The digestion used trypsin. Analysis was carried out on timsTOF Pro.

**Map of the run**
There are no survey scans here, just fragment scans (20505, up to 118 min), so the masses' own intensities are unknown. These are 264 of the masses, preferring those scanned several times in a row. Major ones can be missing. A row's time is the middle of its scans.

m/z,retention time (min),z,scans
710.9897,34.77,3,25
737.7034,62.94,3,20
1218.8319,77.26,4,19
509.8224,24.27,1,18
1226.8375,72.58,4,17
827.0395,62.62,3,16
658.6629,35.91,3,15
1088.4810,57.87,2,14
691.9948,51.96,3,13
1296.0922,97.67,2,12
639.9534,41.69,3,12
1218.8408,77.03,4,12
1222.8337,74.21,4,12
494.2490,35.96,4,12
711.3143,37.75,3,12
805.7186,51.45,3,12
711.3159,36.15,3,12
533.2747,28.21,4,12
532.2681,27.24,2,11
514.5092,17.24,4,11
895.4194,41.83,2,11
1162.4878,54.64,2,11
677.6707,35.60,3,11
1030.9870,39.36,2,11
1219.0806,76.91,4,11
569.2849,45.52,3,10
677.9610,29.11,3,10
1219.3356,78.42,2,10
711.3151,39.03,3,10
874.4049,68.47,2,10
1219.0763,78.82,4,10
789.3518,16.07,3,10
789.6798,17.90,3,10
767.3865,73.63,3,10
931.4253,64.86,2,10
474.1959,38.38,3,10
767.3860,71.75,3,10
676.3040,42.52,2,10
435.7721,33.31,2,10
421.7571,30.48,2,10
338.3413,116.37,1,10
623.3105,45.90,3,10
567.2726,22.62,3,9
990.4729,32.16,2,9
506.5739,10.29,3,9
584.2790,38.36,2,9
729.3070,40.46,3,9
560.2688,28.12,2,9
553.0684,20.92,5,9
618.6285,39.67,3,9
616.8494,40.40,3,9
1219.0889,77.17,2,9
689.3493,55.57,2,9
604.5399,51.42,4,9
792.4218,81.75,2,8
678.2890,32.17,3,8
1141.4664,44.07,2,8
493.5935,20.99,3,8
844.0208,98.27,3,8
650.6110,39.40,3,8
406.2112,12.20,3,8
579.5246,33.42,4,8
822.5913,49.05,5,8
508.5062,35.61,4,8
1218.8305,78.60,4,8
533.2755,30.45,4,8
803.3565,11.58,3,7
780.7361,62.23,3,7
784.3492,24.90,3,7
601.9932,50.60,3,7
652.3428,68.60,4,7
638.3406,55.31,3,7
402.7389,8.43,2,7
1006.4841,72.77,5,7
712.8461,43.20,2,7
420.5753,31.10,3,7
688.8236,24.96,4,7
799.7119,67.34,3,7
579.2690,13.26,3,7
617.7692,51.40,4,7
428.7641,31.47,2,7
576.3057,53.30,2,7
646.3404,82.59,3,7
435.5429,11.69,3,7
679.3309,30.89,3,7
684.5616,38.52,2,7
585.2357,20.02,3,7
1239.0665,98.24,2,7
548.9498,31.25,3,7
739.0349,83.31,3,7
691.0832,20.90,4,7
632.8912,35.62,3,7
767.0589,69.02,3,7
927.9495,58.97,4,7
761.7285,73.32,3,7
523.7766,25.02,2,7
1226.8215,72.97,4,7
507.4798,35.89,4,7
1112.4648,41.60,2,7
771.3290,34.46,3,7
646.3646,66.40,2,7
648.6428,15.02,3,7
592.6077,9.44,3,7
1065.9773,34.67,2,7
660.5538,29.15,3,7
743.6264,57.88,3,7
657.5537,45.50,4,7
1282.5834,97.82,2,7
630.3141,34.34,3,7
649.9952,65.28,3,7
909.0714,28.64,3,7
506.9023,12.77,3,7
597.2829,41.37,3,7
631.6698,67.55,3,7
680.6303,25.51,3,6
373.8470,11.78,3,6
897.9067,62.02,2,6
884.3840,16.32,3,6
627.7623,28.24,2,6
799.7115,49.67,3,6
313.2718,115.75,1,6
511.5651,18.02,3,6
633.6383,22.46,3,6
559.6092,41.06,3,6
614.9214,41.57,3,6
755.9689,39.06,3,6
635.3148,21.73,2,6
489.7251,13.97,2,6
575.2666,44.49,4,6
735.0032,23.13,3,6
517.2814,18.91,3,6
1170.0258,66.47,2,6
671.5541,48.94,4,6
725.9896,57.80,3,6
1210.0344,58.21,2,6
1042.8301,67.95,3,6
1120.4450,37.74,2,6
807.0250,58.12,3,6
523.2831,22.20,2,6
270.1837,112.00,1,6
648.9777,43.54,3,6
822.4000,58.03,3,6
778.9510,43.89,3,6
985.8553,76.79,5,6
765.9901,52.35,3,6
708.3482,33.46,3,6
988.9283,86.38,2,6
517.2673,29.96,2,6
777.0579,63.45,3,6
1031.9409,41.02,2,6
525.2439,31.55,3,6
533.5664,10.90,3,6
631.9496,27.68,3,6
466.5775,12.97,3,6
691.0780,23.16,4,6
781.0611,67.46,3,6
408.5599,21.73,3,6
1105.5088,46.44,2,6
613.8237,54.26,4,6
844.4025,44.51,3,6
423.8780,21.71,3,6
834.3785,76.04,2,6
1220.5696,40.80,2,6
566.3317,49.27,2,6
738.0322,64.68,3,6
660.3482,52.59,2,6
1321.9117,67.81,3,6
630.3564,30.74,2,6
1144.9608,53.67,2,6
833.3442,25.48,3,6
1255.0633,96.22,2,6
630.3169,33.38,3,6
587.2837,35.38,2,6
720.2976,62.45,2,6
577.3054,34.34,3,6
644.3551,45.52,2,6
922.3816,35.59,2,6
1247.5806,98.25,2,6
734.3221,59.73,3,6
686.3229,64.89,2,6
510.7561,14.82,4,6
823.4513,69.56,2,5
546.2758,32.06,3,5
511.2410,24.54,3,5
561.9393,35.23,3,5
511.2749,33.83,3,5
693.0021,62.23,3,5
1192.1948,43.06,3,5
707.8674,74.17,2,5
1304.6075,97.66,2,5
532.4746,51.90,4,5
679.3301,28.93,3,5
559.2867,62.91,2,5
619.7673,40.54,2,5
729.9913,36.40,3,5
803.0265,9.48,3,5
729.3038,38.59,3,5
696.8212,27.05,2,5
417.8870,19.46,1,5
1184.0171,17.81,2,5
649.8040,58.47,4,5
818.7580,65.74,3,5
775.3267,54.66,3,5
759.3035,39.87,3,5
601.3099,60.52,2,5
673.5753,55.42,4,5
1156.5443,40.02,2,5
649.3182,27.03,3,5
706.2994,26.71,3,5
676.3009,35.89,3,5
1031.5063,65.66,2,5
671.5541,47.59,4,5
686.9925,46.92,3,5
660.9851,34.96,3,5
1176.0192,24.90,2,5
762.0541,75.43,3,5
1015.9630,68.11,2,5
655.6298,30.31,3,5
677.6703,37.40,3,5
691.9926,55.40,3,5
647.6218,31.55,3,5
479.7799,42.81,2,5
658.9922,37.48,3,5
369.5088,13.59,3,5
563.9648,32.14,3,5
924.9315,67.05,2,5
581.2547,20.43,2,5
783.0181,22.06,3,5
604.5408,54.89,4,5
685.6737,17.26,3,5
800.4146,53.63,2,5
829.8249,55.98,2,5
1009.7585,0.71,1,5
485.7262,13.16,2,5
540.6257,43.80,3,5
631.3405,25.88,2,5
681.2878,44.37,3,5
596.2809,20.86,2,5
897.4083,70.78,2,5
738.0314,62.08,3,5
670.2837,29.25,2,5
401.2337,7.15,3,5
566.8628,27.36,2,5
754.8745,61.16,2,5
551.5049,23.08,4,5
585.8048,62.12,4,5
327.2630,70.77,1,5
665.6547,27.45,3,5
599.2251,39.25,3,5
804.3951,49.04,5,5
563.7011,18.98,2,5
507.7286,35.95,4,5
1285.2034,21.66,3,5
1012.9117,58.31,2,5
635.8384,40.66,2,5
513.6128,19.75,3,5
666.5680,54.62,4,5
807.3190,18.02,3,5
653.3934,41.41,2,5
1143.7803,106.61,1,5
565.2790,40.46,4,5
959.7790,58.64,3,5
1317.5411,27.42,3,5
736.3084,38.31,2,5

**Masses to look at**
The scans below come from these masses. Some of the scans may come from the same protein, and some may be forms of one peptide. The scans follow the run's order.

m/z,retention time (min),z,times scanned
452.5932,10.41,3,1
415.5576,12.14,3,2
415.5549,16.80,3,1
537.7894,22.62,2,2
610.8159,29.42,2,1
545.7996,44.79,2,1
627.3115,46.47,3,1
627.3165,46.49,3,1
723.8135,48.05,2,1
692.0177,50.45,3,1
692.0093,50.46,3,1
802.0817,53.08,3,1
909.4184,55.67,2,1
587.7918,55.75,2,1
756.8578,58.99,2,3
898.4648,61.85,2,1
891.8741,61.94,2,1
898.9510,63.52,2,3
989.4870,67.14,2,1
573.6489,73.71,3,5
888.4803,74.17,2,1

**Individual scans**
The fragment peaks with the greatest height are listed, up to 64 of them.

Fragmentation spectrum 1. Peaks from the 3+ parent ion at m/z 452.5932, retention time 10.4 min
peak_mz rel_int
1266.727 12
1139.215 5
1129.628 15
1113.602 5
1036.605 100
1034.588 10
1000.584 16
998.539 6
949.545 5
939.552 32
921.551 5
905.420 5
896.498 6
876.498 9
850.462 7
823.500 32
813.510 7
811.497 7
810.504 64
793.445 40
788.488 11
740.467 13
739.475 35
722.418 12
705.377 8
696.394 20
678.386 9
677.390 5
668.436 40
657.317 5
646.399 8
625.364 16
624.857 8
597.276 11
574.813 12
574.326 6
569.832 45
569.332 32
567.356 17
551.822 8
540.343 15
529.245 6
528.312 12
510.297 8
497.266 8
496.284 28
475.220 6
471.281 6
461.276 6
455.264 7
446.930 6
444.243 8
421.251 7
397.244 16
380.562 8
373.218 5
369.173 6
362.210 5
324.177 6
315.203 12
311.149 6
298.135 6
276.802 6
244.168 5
Matched peaks: 244.17 (y2 +PK), 315.20 (y3 +A), 540.34 (y5 +KP), 668.44 (y6 +K), 739.48 (y7 +A), 810.50 (y8 +A), 939.55 (y9 +E), 1036.61 (y10 +P), 569.33 (y11^2 +T), 397.24 (y8-NH3^2), 921.55 (y9-H2O), 461.28 (y9-H2O^2), 510.30 (y10-NH3^2), 1266.73 (y12-H2O), 298.14 (int(PEA)), 369.17 (int(PEAA)), 497.27 (int(PEAAK)), 625.36 (int(PEAAKK)), 569.83 (y11^2 M+1)
Proposed peptide: AFTPEAAKKPAPK [0.99]

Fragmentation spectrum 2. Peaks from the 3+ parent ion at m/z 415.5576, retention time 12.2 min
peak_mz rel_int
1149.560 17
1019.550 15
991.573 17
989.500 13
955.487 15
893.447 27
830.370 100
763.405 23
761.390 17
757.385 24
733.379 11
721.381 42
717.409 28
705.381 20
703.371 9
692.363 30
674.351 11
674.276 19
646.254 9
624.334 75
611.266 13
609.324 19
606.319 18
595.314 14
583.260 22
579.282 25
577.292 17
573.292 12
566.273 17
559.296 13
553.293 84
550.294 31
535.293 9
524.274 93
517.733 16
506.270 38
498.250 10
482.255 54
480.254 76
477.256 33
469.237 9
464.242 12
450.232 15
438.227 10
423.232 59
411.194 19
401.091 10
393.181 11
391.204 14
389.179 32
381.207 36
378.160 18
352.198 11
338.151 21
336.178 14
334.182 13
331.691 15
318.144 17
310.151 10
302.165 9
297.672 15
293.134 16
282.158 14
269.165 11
Matched peaks: 381.21 (y3 +YAK), 482.26 (y4 +T), 553.29 (y5 +A), 624.33 (y6 +A), 721.38 (y7 +P), 893.45 (y9 +AT), 352.20 (b3 +ITH), 423.23 (b4 +A), 524.27 (b5 +T), 692.36 (b7 +PA), 763.41 (b8 +A), 464.24 (y4-H2O), 535.29 (y5-H2O), 606.32 (y6-H2O), 703.37 (y7-H2O), 438.23 (y9-H2O^2), 334.18 (b3-H2O), 506.27 (b5-H2O), 302.17 (b6-H2O^2), 674.35 (b7-H2O), 411.19 (int(THAT))
Proposed peptide: ITHATPAATYAK [0.50] / LTHATPAATYAK [0.50]
The sequence fits with Ile and with Leu.

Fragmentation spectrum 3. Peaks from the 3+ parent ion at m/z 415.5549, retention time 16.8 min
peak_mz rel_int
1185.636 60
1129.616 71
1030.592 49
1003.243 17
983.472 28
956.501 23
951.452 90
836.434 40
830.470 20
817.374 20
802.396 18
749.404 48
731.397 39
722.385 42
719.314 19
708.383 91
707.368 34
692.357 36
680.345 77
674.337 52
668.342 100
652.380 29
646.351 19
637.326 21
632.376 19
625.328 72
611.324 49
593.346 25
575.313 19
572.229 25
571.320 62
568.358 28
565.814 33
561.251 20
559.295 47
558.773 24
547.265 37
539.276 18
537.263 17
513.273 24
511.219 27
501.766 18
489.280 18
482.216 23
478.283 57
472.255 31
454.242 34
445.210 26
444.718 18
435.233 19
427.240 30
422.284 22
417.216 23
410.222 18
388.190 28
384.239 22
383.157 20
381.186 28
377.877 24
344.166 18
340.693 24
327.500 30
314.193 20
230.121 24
Matched peaks: 537.26 (y4), 674.34 (y5 +H), 1129.62 (y9), 472.26 (b4), 571.32 (b5 +V), 708.38 (b6 +H), 951.45 (b8 +EN), 513.27 (y8-NH3^2), 454.24 (b4-H2O)
Proposed peptide: DSLRVHENFK [0.90]

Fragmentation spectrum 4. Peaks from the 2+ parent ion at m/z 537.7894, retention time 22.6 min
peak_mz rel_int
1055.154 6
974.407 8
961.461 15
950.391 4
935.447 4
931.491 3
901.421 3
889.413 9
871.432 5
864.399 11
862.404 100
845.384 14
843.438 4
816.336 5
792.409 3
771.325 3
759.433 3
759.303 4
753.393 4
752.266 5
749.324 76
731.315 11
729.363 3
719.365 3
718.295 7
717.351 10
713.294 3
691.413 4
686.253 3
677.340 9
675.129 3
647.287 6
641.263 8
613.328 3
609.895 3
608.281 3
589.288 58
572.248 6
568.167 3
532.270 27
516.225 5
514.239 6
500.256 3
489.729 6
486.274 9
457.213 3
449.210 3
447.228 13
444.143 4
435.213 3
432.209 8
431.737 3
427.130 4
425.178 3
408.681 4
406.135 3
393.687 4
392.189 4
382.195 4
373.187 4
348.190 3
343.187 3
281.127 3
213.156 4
Matched peaks: 348.19 (y4), 435.21 (y5 +S), 532.27 (y6 +P), 589.29 (y7 +G), 749.32 (y8 +C(+57.02)), 862.40 (y9 +I), 961.46 (y10 +V), 213.16 (b2 +IV), 486.27 (b4 +IC(+57.02)), 871.43 (b9), 731.32 (y8-H2O), 845.38 (y9-NH3), 843.44 (a9), 373.19 (int(VIC(+57.02)))
Proposed peptide: IVIC(+57.02)GPSGSGK [0.90]

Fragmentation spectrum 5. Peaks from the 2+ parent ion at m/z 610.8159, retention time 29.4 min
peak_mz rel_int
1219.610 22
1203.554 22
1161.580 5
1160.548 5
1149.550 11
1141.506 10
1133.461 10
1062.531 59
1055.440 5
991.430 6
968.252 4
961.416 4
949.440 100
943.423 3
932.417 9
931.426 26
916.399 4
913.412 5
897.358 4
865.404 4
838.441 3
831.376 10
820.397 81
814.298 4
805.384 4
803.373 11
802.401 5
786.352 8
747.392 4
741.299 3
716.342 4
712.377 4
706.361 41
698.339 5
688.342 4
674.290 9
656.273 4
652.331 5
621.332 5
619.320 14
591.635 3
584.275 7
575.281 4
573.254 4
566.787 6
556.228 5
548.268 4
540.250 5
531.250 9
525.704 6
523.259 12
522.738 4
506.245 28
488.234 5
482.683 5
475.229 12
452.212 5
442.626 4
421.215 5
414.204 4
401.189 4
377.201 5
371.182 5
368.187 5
Matched peaks: no assignments
Proposed peptide: unidentified

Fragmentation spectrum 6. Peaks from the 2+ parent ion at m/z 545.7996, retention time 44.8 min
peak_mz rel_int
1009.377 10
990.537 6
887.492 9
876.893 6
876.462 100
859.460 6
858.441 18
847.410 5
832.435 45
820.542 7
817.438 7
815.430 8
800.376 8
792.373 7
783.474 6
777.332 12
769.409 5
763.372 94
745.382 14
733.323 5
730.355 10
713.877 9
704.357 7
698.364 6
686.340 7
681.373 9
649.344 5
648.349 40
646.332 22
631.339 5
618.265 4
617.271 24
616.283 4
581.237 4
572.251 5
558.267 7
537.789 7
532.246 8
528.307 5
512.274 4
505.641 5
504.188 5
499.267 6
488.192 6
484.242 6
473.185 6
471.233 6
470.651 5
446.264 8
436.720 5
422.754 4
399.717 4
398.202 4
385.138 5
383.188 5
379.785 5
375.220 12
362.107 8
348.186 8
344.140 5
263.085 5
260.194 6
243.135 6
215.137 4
Matched peaks: 260.19 (y2 +IK), 375.22 (y3 +D), 648.35 (y6 +TTA), 763.37 (y7 +D), 876.46 (y8 +L), 215.14 (b2 +TL), 858.44 (y8-H2O), 698.36 (b7-H2O)
Proposed peptide: TLLDTTADIK [0.99]

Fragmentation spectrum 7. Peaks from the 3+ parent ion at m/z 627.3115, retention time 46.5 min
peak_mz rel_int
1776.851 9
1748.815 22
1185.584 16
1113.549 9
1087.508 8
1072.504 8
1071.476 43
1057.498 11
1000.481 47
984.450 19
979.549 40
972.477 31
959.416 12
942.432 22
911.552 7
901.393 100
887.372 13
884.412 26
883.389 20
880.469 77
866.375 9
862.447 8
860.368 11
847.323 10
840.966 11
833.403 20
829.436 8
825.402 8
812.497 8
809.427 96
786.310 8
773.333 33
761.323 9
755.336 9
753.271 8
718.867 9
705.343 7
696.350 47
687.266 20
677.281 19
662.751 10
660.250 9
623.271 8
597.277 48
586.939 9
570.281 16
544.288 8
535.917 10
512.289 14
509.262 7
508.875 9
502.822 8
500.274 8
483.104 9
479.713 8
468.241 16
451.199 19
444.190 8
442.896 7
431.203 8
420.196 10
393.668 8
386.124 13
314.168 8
Matched peaks: 468.24 (y4), 597.28 (y5 +E), 696.35 (y6 +V), 809.43 (y7 +L), 880.47 (y8 +A), 979.55 (y9 +V), 833.40 (y15^2), 773.33 (b7), 901.39 (b8 +Q), 451.20 (b8^2), 1071.48 (b10 +VA), 862.45 (y8-H2O), 1748.82 (y16-H2O), 755.34 (b7-H2O), 883.39 (b8-H2O)
Proposed peptide: LTGRDDDQVALVEAYSK [0.99]

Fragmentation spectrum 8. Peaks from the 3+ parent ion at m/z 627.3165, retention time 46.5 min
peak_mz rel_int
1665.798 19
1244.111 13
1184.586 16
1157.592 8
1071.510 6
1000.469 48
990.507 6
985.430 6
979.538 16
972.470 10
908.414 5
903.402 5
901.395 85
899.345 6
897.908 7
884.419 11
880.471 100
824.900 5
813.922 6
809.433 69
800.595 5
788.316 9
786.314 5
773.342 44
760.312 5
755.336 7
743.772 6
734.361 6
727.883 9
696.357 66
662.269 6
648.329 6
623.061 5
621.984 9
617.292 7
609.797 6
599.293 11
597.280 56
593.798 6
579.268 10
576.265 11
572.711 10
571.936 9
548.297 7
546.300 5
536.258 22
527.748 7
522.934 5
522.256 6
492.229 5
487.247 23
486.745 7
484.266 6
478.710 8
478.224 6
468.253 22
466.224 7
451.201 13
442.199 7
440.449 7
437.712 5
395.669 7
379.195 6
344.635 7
The same precursor as scan 7 and at about the same time. Shared peaks include that scan's b8, b8^2, y4, y5, y6, y7, y8 and y9.
Matched peaks: 468.25 (y4), 597.28 (y5 +E), 696.36 (y6 +V), 809.43 (y7 +L), 880.47 (y8 +A), 979.54 (y9 +V), 1665.80 (y15), 773.34 (b7), 901.40 (b8 +Q), 451.20 (b8^2), 1000.47 (b9 +V), 1071.51 (b10 +A), 536.26 (b10^2), 1184.59 (b11 +L), 379.20 (y3-H2O), 579.27 (y5-H2O), 824.90 (y15-NH3^2), 755.34 (b7-H2O), 442.20 (b8-H2O^2), 492.23 (b9-NH3^2), 527.75 (b10-NH3^2), 972.47 (a9)
Proposed peptide: LTGRDDDQVALVEAYSK [0.99]

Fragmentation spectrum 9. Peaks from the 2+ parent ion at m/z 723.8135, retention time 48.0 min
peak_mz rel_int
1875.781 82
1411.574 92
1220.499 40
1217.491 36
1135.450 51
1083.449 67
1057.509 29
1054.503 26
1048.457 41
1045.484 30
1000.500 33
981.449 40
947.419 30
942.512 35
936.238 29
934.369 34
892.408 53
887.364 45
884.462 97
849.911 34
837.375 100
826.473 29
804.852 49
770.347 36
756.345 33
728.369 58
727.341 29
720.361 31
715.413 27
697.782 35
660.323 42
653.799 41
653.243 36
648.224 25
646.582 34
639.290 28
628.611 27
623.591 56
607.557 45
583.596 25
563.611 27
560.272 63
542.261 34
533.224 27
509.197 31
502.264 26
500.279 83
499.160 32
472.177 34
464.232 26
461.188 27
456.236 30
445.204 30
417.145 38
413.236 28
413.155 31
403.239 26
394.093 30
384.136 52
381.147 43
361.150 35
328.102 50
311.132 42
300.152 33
Matched peaks: 381.15 (y3 +SQM(+15.99)), 509.20 (y4 +Q), 887.36 (y7 +NYT), 560.27 (b5), 837.38 (b7 +NY), 445.20 (y4-CH4SO), 542.26 (b5-H2O), 1048.46 (b9-H2O)
Proposed peptide: M(+15.99)IGLENYTQSQM(+15.99) [0.90]

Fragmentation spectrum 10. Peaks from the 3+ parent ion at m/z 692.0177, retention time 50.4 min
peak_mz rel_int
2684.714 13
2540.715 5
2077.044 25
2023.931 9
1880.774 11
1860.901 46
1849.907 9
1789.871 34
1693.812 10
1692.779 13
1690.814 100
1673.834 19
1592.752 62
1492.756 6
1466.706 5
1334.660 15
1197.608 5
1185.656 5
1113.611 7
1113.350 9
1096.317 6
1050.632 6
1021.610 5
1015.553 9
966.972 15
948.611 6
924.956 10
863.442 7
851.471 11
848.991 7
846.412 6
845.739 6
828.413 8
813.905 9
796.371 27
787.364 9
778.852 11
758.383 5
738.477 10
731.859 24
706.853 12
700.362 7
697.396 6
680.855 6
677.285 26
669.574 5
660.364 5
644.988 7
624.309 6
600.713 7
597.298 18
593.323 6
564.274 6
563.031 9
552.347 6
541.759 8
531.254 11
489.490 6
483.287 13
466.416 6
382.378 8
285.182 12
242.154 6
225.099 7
Matched peaks: 677.29 (y6), 1334.66 (y12), 731.86 (y13^2 +Q), 796.37 (y14^2 +E), 1690.81 (y15 +V), 1789.87 (y16 +V), 1860.90 (y17 +A), 483.29 (b6), 863.44 (b17^2), 787.36 (y14-H2O^2)
Proposed peptide: AAAAVVEQIRAM(+15.99)AVPC(+57.02)ADSK [0.90]

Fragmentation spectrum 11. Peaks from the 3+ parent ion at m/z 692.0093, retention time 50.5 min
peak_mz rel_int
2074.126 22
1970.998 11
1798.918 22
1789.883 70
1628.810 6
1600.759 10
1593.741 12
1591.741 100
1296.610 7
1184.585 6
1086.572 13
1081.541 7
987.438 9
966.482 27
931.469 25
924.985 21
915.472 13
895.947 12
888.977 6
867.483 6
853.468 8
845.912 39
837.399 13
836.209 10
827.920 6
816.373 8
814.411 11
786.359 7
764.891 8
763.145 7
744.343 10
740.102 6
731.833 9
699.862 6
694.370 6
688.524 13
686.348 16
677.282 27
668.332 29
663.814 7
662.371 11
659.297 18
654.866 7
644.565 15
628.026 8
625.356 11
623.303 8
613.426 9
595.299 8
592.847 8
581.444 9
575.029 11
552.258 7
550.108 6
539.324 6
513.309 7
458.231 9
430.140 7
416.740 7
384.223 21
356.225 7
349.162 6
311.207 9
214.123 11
Matched peaks: 677.28 (y6), 1591.74 (y14), 845.91 (y15^2 +V), 1789.88 (y16 +V), 966.48 (y18^2 +AA), 668.33 (y19^3 +A), 384.22 (b5), 853.47 (b9), 827.92 (b16^2), 837.40 (y15-NH3^2), 356.23 (a5), 686.35 (prec-NH3^3)
Proposed peptide: AAAAVVEQIRAM(+15.99)AVPC(+57.02)ADSK [0.90]

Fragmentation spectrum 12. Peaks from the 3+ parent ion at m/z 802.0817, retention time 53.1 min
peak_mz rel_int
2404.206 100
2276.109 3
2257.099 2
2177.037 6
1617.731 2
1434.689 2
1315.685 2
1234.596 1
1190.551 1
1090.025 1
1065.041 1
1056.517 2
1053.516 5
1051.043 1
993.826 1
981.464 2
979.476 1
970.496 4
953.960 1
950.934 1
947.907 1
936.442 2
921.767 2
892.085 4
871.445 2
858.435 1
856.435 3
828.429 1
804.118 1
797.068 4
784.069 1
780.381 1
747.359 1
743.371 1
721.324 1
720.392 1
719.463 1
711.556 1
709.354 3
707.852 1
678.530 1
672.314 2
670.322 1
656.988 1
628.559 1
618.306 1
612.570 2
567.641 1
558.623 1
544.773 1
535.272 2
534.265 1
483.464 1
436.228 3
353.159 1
Matched peaks: 535.27 (y5), 856.44 (y8 +HAI), 970.50 (y9 +N), 1234.60 (y11 +YT), 1053.52 (y19^2), 2177.04 (y20 +A), 2276.11 (y21 +V), 871.45 (b8), 436.23 (b8^2), 1065.04 (b20^2), 1315.69 (b12-H2O), 709.35 (b13-NH3^2), 1056.52 (b20-NH3^2), 2404.21 (prec)
Proposed peptide: KVASLNEEVVTYTNHAITASEK [0.90]

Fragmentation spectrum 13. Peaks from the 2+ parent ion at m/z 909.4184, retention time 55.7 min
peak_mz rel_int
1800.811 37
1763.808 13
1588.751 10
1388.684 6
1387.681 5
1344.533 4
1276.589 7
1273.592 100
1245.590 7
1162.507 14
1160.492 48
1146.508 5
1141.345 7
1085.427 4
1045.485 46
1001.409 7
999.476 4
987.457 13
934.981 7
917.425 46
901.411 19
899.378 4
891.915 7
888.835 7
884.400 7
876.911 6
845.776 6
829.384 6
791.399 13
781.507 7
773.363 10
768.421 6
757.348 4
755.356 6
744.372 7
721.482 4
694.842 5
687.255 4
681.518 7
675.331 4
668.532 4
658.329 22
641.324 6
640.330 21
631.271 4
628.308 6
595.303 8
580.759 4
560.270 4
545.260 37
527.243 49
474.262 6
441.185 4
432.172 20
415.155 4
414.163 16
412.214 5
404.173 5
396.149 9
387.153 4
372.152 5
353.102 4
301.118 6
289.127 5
Matched peaks: no assignments
Proposed peptide: none found

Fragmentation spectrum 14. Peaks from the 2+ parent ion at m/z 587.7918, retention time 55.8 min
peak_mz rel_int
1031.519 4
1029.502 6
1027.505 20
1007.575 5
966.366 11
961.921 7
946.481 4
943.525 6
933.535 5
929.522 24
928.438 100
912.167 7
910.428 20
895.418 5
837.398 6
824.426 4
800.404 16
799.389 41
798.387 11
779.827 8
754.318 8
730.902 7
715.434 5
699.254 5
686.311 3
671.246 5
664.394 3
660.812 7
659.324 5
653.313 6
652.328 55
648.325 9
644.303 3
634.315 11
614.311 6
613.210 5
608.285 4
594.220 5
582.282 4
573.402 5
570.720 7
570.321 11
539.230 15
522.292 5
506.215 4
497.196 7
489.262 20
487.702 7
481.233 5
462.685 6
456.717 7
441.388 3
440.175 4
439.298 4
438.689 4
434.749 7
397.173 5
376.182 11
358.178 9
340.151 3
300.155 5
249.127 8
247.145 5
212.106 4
Matched peaks: 489.26 (y5), 652.33 (y6 +Y), 799.39 (y7 +F), 928.44 (y8 +E), 1027.51 (y9 +V), 247.15 (b2 +FV), 376.18 (b3 +E), 686.31 (b5 +FY), 634.32 (y6-H2O), 910.43 (y8-H2O), 358.18 (b3-H2O), 440.18 (int(EFY)), 497.20 (int(EFYG))
Proposed peptide: FVEFYGDGLK [0.99]

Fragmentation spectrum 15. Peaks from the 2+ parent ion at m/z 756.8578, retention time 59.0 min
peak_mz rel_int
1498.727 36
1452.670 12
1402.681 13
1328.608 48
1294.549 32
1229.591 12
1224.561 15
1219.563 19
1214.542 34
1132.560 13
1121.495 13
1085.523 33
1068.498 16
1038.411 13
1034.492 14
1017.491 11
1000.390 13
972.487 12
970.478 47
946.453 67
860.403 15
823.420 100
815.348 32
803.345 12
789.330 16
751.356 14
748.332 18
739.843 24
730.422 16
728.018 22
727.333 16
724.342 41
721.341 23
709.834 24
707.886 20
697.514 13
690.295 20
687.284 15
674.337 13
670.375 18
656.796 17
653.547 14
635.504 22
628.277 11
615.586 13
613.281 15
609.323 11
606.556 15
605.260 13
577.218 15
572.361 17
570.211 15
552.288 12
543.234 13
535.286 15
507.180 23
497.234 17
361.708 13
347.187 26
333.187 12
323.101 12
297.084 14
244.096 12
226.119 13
Matched peaks: 347.19 (y3 +AEK), 609.32 (y5 +VY), 724.34 (y6 +D), 823.42 (y7 +V), 970.48 (y8 +F), 1085.52 (y9 +D), 1214.54 (y10 +E), 1328.61 (y11 +N), 721.34 (y12^2 +I), 543.23 (b5), 690.30 (b6 +F), 1068.50 (y9-NH3), 1219.56 (b11-H2O), 748.33 (prec-NH3^2)
Proposed peptide: AINEDFVDVYAEK [0.99]

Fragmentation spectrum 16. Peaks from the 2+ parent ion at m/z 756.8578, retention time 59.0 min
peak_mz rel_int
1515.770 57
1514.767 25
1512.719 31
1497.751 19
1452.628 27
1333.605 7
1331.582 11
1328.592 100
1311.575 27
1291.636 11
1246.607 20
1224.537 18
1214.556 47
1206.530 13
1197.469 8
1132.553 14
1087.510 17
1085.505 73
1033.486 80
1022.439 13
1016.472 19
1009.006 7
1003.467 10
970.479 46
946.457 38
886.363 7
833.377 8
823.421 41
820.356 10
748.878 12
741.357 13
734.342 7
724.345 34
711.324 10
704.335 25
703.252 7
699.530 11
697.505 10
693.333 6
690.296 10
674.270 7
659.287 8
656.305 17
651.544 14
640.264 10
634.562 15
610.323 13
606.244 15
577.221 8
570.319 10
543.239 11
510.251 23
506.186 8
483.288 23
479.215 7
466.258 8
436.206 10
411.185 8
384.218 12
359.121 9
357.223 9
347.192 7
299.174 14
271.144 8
Same precursor as scan 15 and at about the same time. Shared peaks include scan 15's b6, y3, y6, y7, y8, y9, y10 and y11.
Matched peaks: 347.19 (y3 +AEK), 510.25 (y4 +Y), 724.35 (y6 +DV), 823.42 (y7 +V), 970.48 (y8 +F), 1085.51 (y9 +D), 1214.56 (y10 +E), 1328.59 (y11 +N), 299.17 (b3 +AIN), 543.24 (b5 +ED), 690.30 (b6 +F), 1003.47 (b9 +VDV), 1311.58 (y11-NH3), 411.19 (b4-NH3), 1512.72 (prec), 506.19 (int(NEDF))
Proposed peptide: AINEDFVDVYAEK [0.99]

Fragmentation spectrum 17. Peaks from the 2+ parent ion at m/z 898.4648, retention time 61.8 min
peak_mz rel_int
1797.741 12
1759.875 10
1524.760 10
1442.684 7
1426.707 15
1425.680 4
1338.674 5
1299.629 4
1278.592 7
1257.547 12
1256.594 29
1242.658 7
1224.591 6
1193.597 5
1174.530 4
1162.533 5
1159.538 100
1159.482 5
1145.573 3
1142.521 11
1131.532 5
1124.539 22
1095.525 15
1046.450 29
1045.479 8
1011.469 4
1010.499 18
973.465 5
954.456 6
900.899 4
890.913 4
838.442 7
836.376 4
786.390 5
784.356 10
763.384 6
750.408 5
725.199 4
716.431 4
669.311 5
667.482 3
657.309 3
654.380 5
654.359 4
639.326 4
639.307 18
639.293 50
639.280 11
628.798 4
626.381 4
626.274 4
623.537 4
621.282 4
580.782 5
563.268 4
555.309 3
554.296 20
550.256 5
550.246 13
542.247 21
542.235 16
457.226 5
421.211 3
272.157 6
Matched peaks: 554.30 (y4), 838.44 (y7 +ANV), 1010.50 (y9 +GD), 1124.54 (y10 +N), 1338.67 (y12 +TI), 1425.68 (y13 +S), 1524.76 (y14 +V), 272.16 (b3 +TAV), 654.38 (b7-H2O)
Proposed peptide: TAVVSTINGDANVPFYK [0.90]

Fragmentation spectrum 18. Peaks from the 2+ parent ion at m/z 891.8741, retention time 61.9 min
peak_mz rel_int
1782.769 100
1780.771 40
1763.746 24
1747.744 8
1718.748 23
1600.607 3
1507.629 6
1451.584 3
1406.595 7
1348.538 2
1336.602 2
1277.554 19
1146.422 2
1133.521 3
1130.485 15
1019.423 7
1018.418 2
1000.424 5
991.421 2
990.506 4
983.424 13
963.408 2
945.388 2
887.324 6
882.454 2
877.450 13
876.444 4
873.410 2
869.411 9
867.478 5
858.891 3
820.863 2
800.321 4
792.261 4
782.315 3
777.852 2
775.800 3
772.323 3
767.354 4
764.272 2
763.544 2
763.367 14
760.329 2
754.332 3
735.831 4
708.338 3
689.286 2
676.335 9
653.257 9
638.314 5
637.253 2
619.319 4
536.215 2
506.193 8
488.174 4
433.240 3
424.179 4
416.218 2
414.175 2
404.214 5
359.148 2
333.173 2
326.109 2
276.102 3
Matched peaks: 333.17 (y3 +DAK), 404.21 (y4 +A), 638.31 (y6 +SF), 767.35 (y7 +E), 983.42 (y9 +DT), 1130.49 (y10 +F), 1277.55 (y11 +F), 1406.60 (y12 +E), 1507.63 (y13 +T), 754.33 (y13^2), 276.10 (b2 +M(+15.99)Q), 506.19 (b4 +TE), 653.26 (b5 +F), 800.32 (b6 +F), 488.17 (b4-H2O), 782.32 (b6-H2O)
Proposed peptide: M(+15.99)QTEFFDTESFADAK [0.99]

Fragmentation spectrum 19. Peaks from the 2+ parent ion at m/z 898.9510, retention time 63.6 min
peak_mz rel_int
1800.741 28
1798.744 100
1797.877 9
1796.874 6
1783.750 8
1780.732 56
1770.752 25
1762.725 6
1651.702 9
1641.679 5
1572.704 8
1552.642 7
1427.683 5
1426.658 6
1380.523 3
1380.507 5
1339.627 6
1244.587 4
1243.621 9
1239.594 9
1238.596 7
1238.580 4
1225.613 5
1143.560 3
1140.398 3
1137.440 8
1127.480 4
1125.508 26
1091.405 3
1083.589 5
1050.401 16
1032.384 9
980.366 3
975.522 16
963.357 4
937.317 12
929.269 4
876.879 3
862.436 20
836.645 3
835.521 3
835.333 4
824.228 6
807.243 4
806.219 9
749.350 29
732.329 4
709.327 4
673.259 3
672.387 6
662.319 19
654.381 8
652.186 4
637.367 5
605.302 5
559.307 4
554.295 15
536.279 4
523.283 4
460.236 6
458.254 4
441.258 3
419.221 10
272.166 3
Against scan 17, this peptide measures about 0.97 Da heavier. Recurring here: that scan's y4. Moved by the same mass: scan 17's y10 to 1125.51, y12 to 1339.63, y13 to 1426.66.
Matched peaks: 554.30 (y4), 1125.51 (y10), 1238.60 (y11 +I), 1339.63 (y12 +T), 1426.66 (y13 +S), 458.25 (b5), 559.31 (b6 +T), 672.39 (b7 +I), 1243.62 (b13), 536.28 (y4-H2O), 654.38 (b7-H2O), 1225.61 (b13-H2O), 1239.59 (y11 M+1)
Proposed peptide: TAVVSTIN(+0.98)GDANVPFYK [0.60] / TAVVSTINGDAN(+0.98)VPFYK [0.10] / something unlisted [0.30]
Localization is not certain.

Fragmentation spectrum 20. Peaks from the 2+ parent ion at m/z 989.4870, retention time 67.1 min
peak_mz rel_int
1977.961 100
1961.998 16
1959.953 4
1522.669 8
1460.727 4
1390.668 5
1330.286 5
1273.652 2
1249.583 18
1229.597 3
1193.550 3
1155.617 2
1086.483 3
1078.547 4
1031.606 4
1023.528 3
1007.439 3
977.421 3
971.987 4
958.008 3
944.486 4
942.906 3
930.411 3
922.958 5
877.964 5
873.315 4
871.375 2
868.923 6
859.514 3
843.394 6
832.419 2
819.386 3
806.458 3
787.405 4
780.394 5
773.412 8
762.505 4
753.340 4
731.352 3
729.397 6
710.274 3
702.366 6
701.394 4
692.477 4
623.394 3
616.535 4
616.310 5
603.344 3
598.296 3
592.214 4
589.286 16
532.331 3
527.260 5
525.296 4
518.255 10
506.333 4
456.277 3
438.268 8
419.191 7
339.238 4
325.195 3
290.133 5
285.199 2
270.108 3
Matched peaks: 419.19 (y3 +ERD), 518.26 (y4 +V), 589.29 (y5 +A), 702.37 (y6 +L), 773.41 (y7 +A), 1249.58 (y13), 1522.67 (y15 +C(+57.02)I), 868.92 (y17^2 +TL), 456.28 (b5), 616.31 (b6 +C(+57.02)), 729.40 (b7 +I), 1460.73 (b16), 922.96 (b19^2 +VER), 753.34 (y15-NH3^2), 438.27 (b5-H2O), 598.30 (b6-H2O), 701.39 (a7), 1977.96 (prec)
Proposed peptide: GLATLC(+57.02)IGGGM(+15.99)GTALAVERD [0.99]

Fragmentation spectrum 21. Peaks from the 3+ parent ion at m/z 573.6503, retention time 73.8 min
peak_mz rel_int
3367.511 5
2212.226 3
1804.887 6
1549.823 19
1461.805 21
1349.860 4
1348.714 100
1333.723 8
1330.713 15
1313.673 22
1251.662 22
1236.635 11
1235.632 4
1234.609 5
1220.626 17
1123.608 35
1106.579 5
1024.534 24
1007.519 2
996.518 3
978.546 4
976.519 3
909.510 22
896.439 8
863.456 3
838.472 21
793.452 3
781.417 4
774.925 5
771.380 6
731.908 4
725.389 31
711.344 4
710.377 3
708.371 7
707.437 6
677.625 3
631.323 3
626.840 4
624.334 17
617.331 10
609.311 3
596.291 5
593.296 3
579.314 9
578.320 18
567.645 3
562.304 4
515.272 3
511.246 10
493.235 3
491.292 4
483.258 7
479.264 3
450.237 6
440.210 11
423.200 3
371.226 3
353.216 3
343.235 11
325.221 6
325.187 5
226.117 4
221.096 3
Matched peaks: 491.29 (y4), 578.32 (y5 +S), 725.39 (y6 +F), 838.47 (y7 +I), 909.51 (y8 +A), 1024.53 (y9 +D), 1123.61 (y10 +V), 562.30 (y10^2), 1251.66 (y11 +Q), 1348.71 (y12 +P), 1461.81 (y13 +I), 774.93 (y14^2 +S), 371.23 (b4), 708.37 (y6-NH3), 1007.52 (y9-NH3), 1106.58 (y10-NH3), 617.33 (y11-H2O^2), 1330.71 (y12-H2O), 353.22 (b4-H2O), 579.31 (b6-NH3), 863.46 (b9-H2O), 343.24 (a4), 567.65 (prec-H2O^3), 226.12 (int(PQ)), 325.19 (int(PQV)), 440.21 (int(PQVD)), 511.25 (int(PQVDA)), 624.33 (int(PQVDAI))
Proposed peptide: GLSIPQVDAIFSSTRK [0.99]

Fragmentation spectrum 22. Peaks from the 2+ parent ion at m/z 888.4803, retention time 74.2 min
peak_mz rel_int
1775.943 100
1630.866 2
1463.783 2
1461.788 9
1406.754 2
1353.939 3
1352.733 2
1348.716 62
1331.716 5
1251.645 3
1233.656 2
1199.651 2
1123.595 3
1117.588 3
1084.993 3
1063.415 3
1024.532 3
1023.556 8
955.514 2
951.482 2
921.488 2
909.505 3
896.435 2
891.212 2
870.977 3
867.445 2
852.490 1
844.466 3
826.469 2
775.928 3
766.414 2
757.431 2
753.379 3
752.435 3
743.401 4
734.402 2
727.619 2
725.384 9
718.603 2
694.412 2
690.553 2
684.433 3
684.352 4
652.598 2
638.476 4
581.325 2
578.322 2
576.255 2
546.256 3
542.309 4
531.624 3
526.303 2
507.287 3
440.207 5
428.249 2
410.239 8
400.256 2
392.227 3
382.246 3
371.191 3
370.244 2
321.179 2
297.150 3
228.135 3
Against scan 21, this peptide measures about 57.02 Da heavier. The peaks in common include scan 21's y5, y6, y8, y9, y10, y11, y12 and y13. Shifted by that mass: that scan's b4 to 428.25.
Matched peaks: 578.32 (y5), 725.38 (y6 +F), 909.51 (y8 +AI), 1024.53 (y9 +D), 1123.60 (y10 +V), 1251.65 (y11 +Q), 1348.72 (y12 +P), 1461.79 (y13 +I), 228.14 (b2 +(+57.02)-GL), 428.25 (b4 +SI), 752.44 (b7 +PQV), 867.45 (b8 +D), 1233.66 (y11-H2O), 766.41 (y14-NH3^2), 297.15 (b3-H2O), 410.24 (b4-H2O), 507.29 (b5-H2O), 734.40 (b7-H2O), 1775.94 (prec), 440.21 (int(PQVD))
Proposed peptide: (+57.02)-GLSIPQVDAIFSSTRK [0.65] / something unlisted [0.35]

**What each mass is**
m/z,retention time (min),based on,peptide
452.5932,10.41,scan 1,AFTPEAAKKPAPK
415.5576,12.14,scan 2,ITHATPAATYAK (I or L uncertain)
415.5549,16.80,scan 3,DSLRVHENFK
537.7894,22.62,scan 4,IVIC(+57.02)GPSGSGK
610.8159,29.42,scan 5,unknown
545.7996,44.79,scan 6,TLLDTTADIK
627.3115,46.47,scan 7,LTGRDDDQVALVEAYSK
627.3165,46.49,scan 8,LTGRDDDQVALVEAYSK
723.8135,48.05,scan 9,M(+15.99)IGLENYTQSQM(+15.99)
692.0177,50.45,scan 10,AAAAVVEQIRAM(+15.99)AVPC(+57.02)ADSK
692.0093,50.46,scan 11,AAAAVVEQIRAM(+15.99)AVPC(+57.02)ADSK
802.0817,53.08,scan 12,KVASLNEEVVTYTNHAITASEK
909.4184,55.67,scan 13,unknown
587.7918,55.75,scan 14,FVEFYGDGLK
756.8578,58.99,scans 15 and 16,AINEDFVDVYAEK
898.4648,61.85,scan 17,TAVVSTINGDANVPFYK
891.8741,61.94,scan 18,M(+15.99)QTEFFDTESFADAK
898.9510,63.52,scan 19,TAVVSTIN(+0.98)GDANVPFYK (uncertain)
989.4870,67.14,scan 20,GLATLC(+57.02)IGGGM(+15.99)GTALAVERD
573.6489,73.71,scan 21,GLSIPQVDAIFSSTRK
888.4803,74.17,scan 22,(+57.02)-GLSIPQVDAIFSSTRK (uncertain)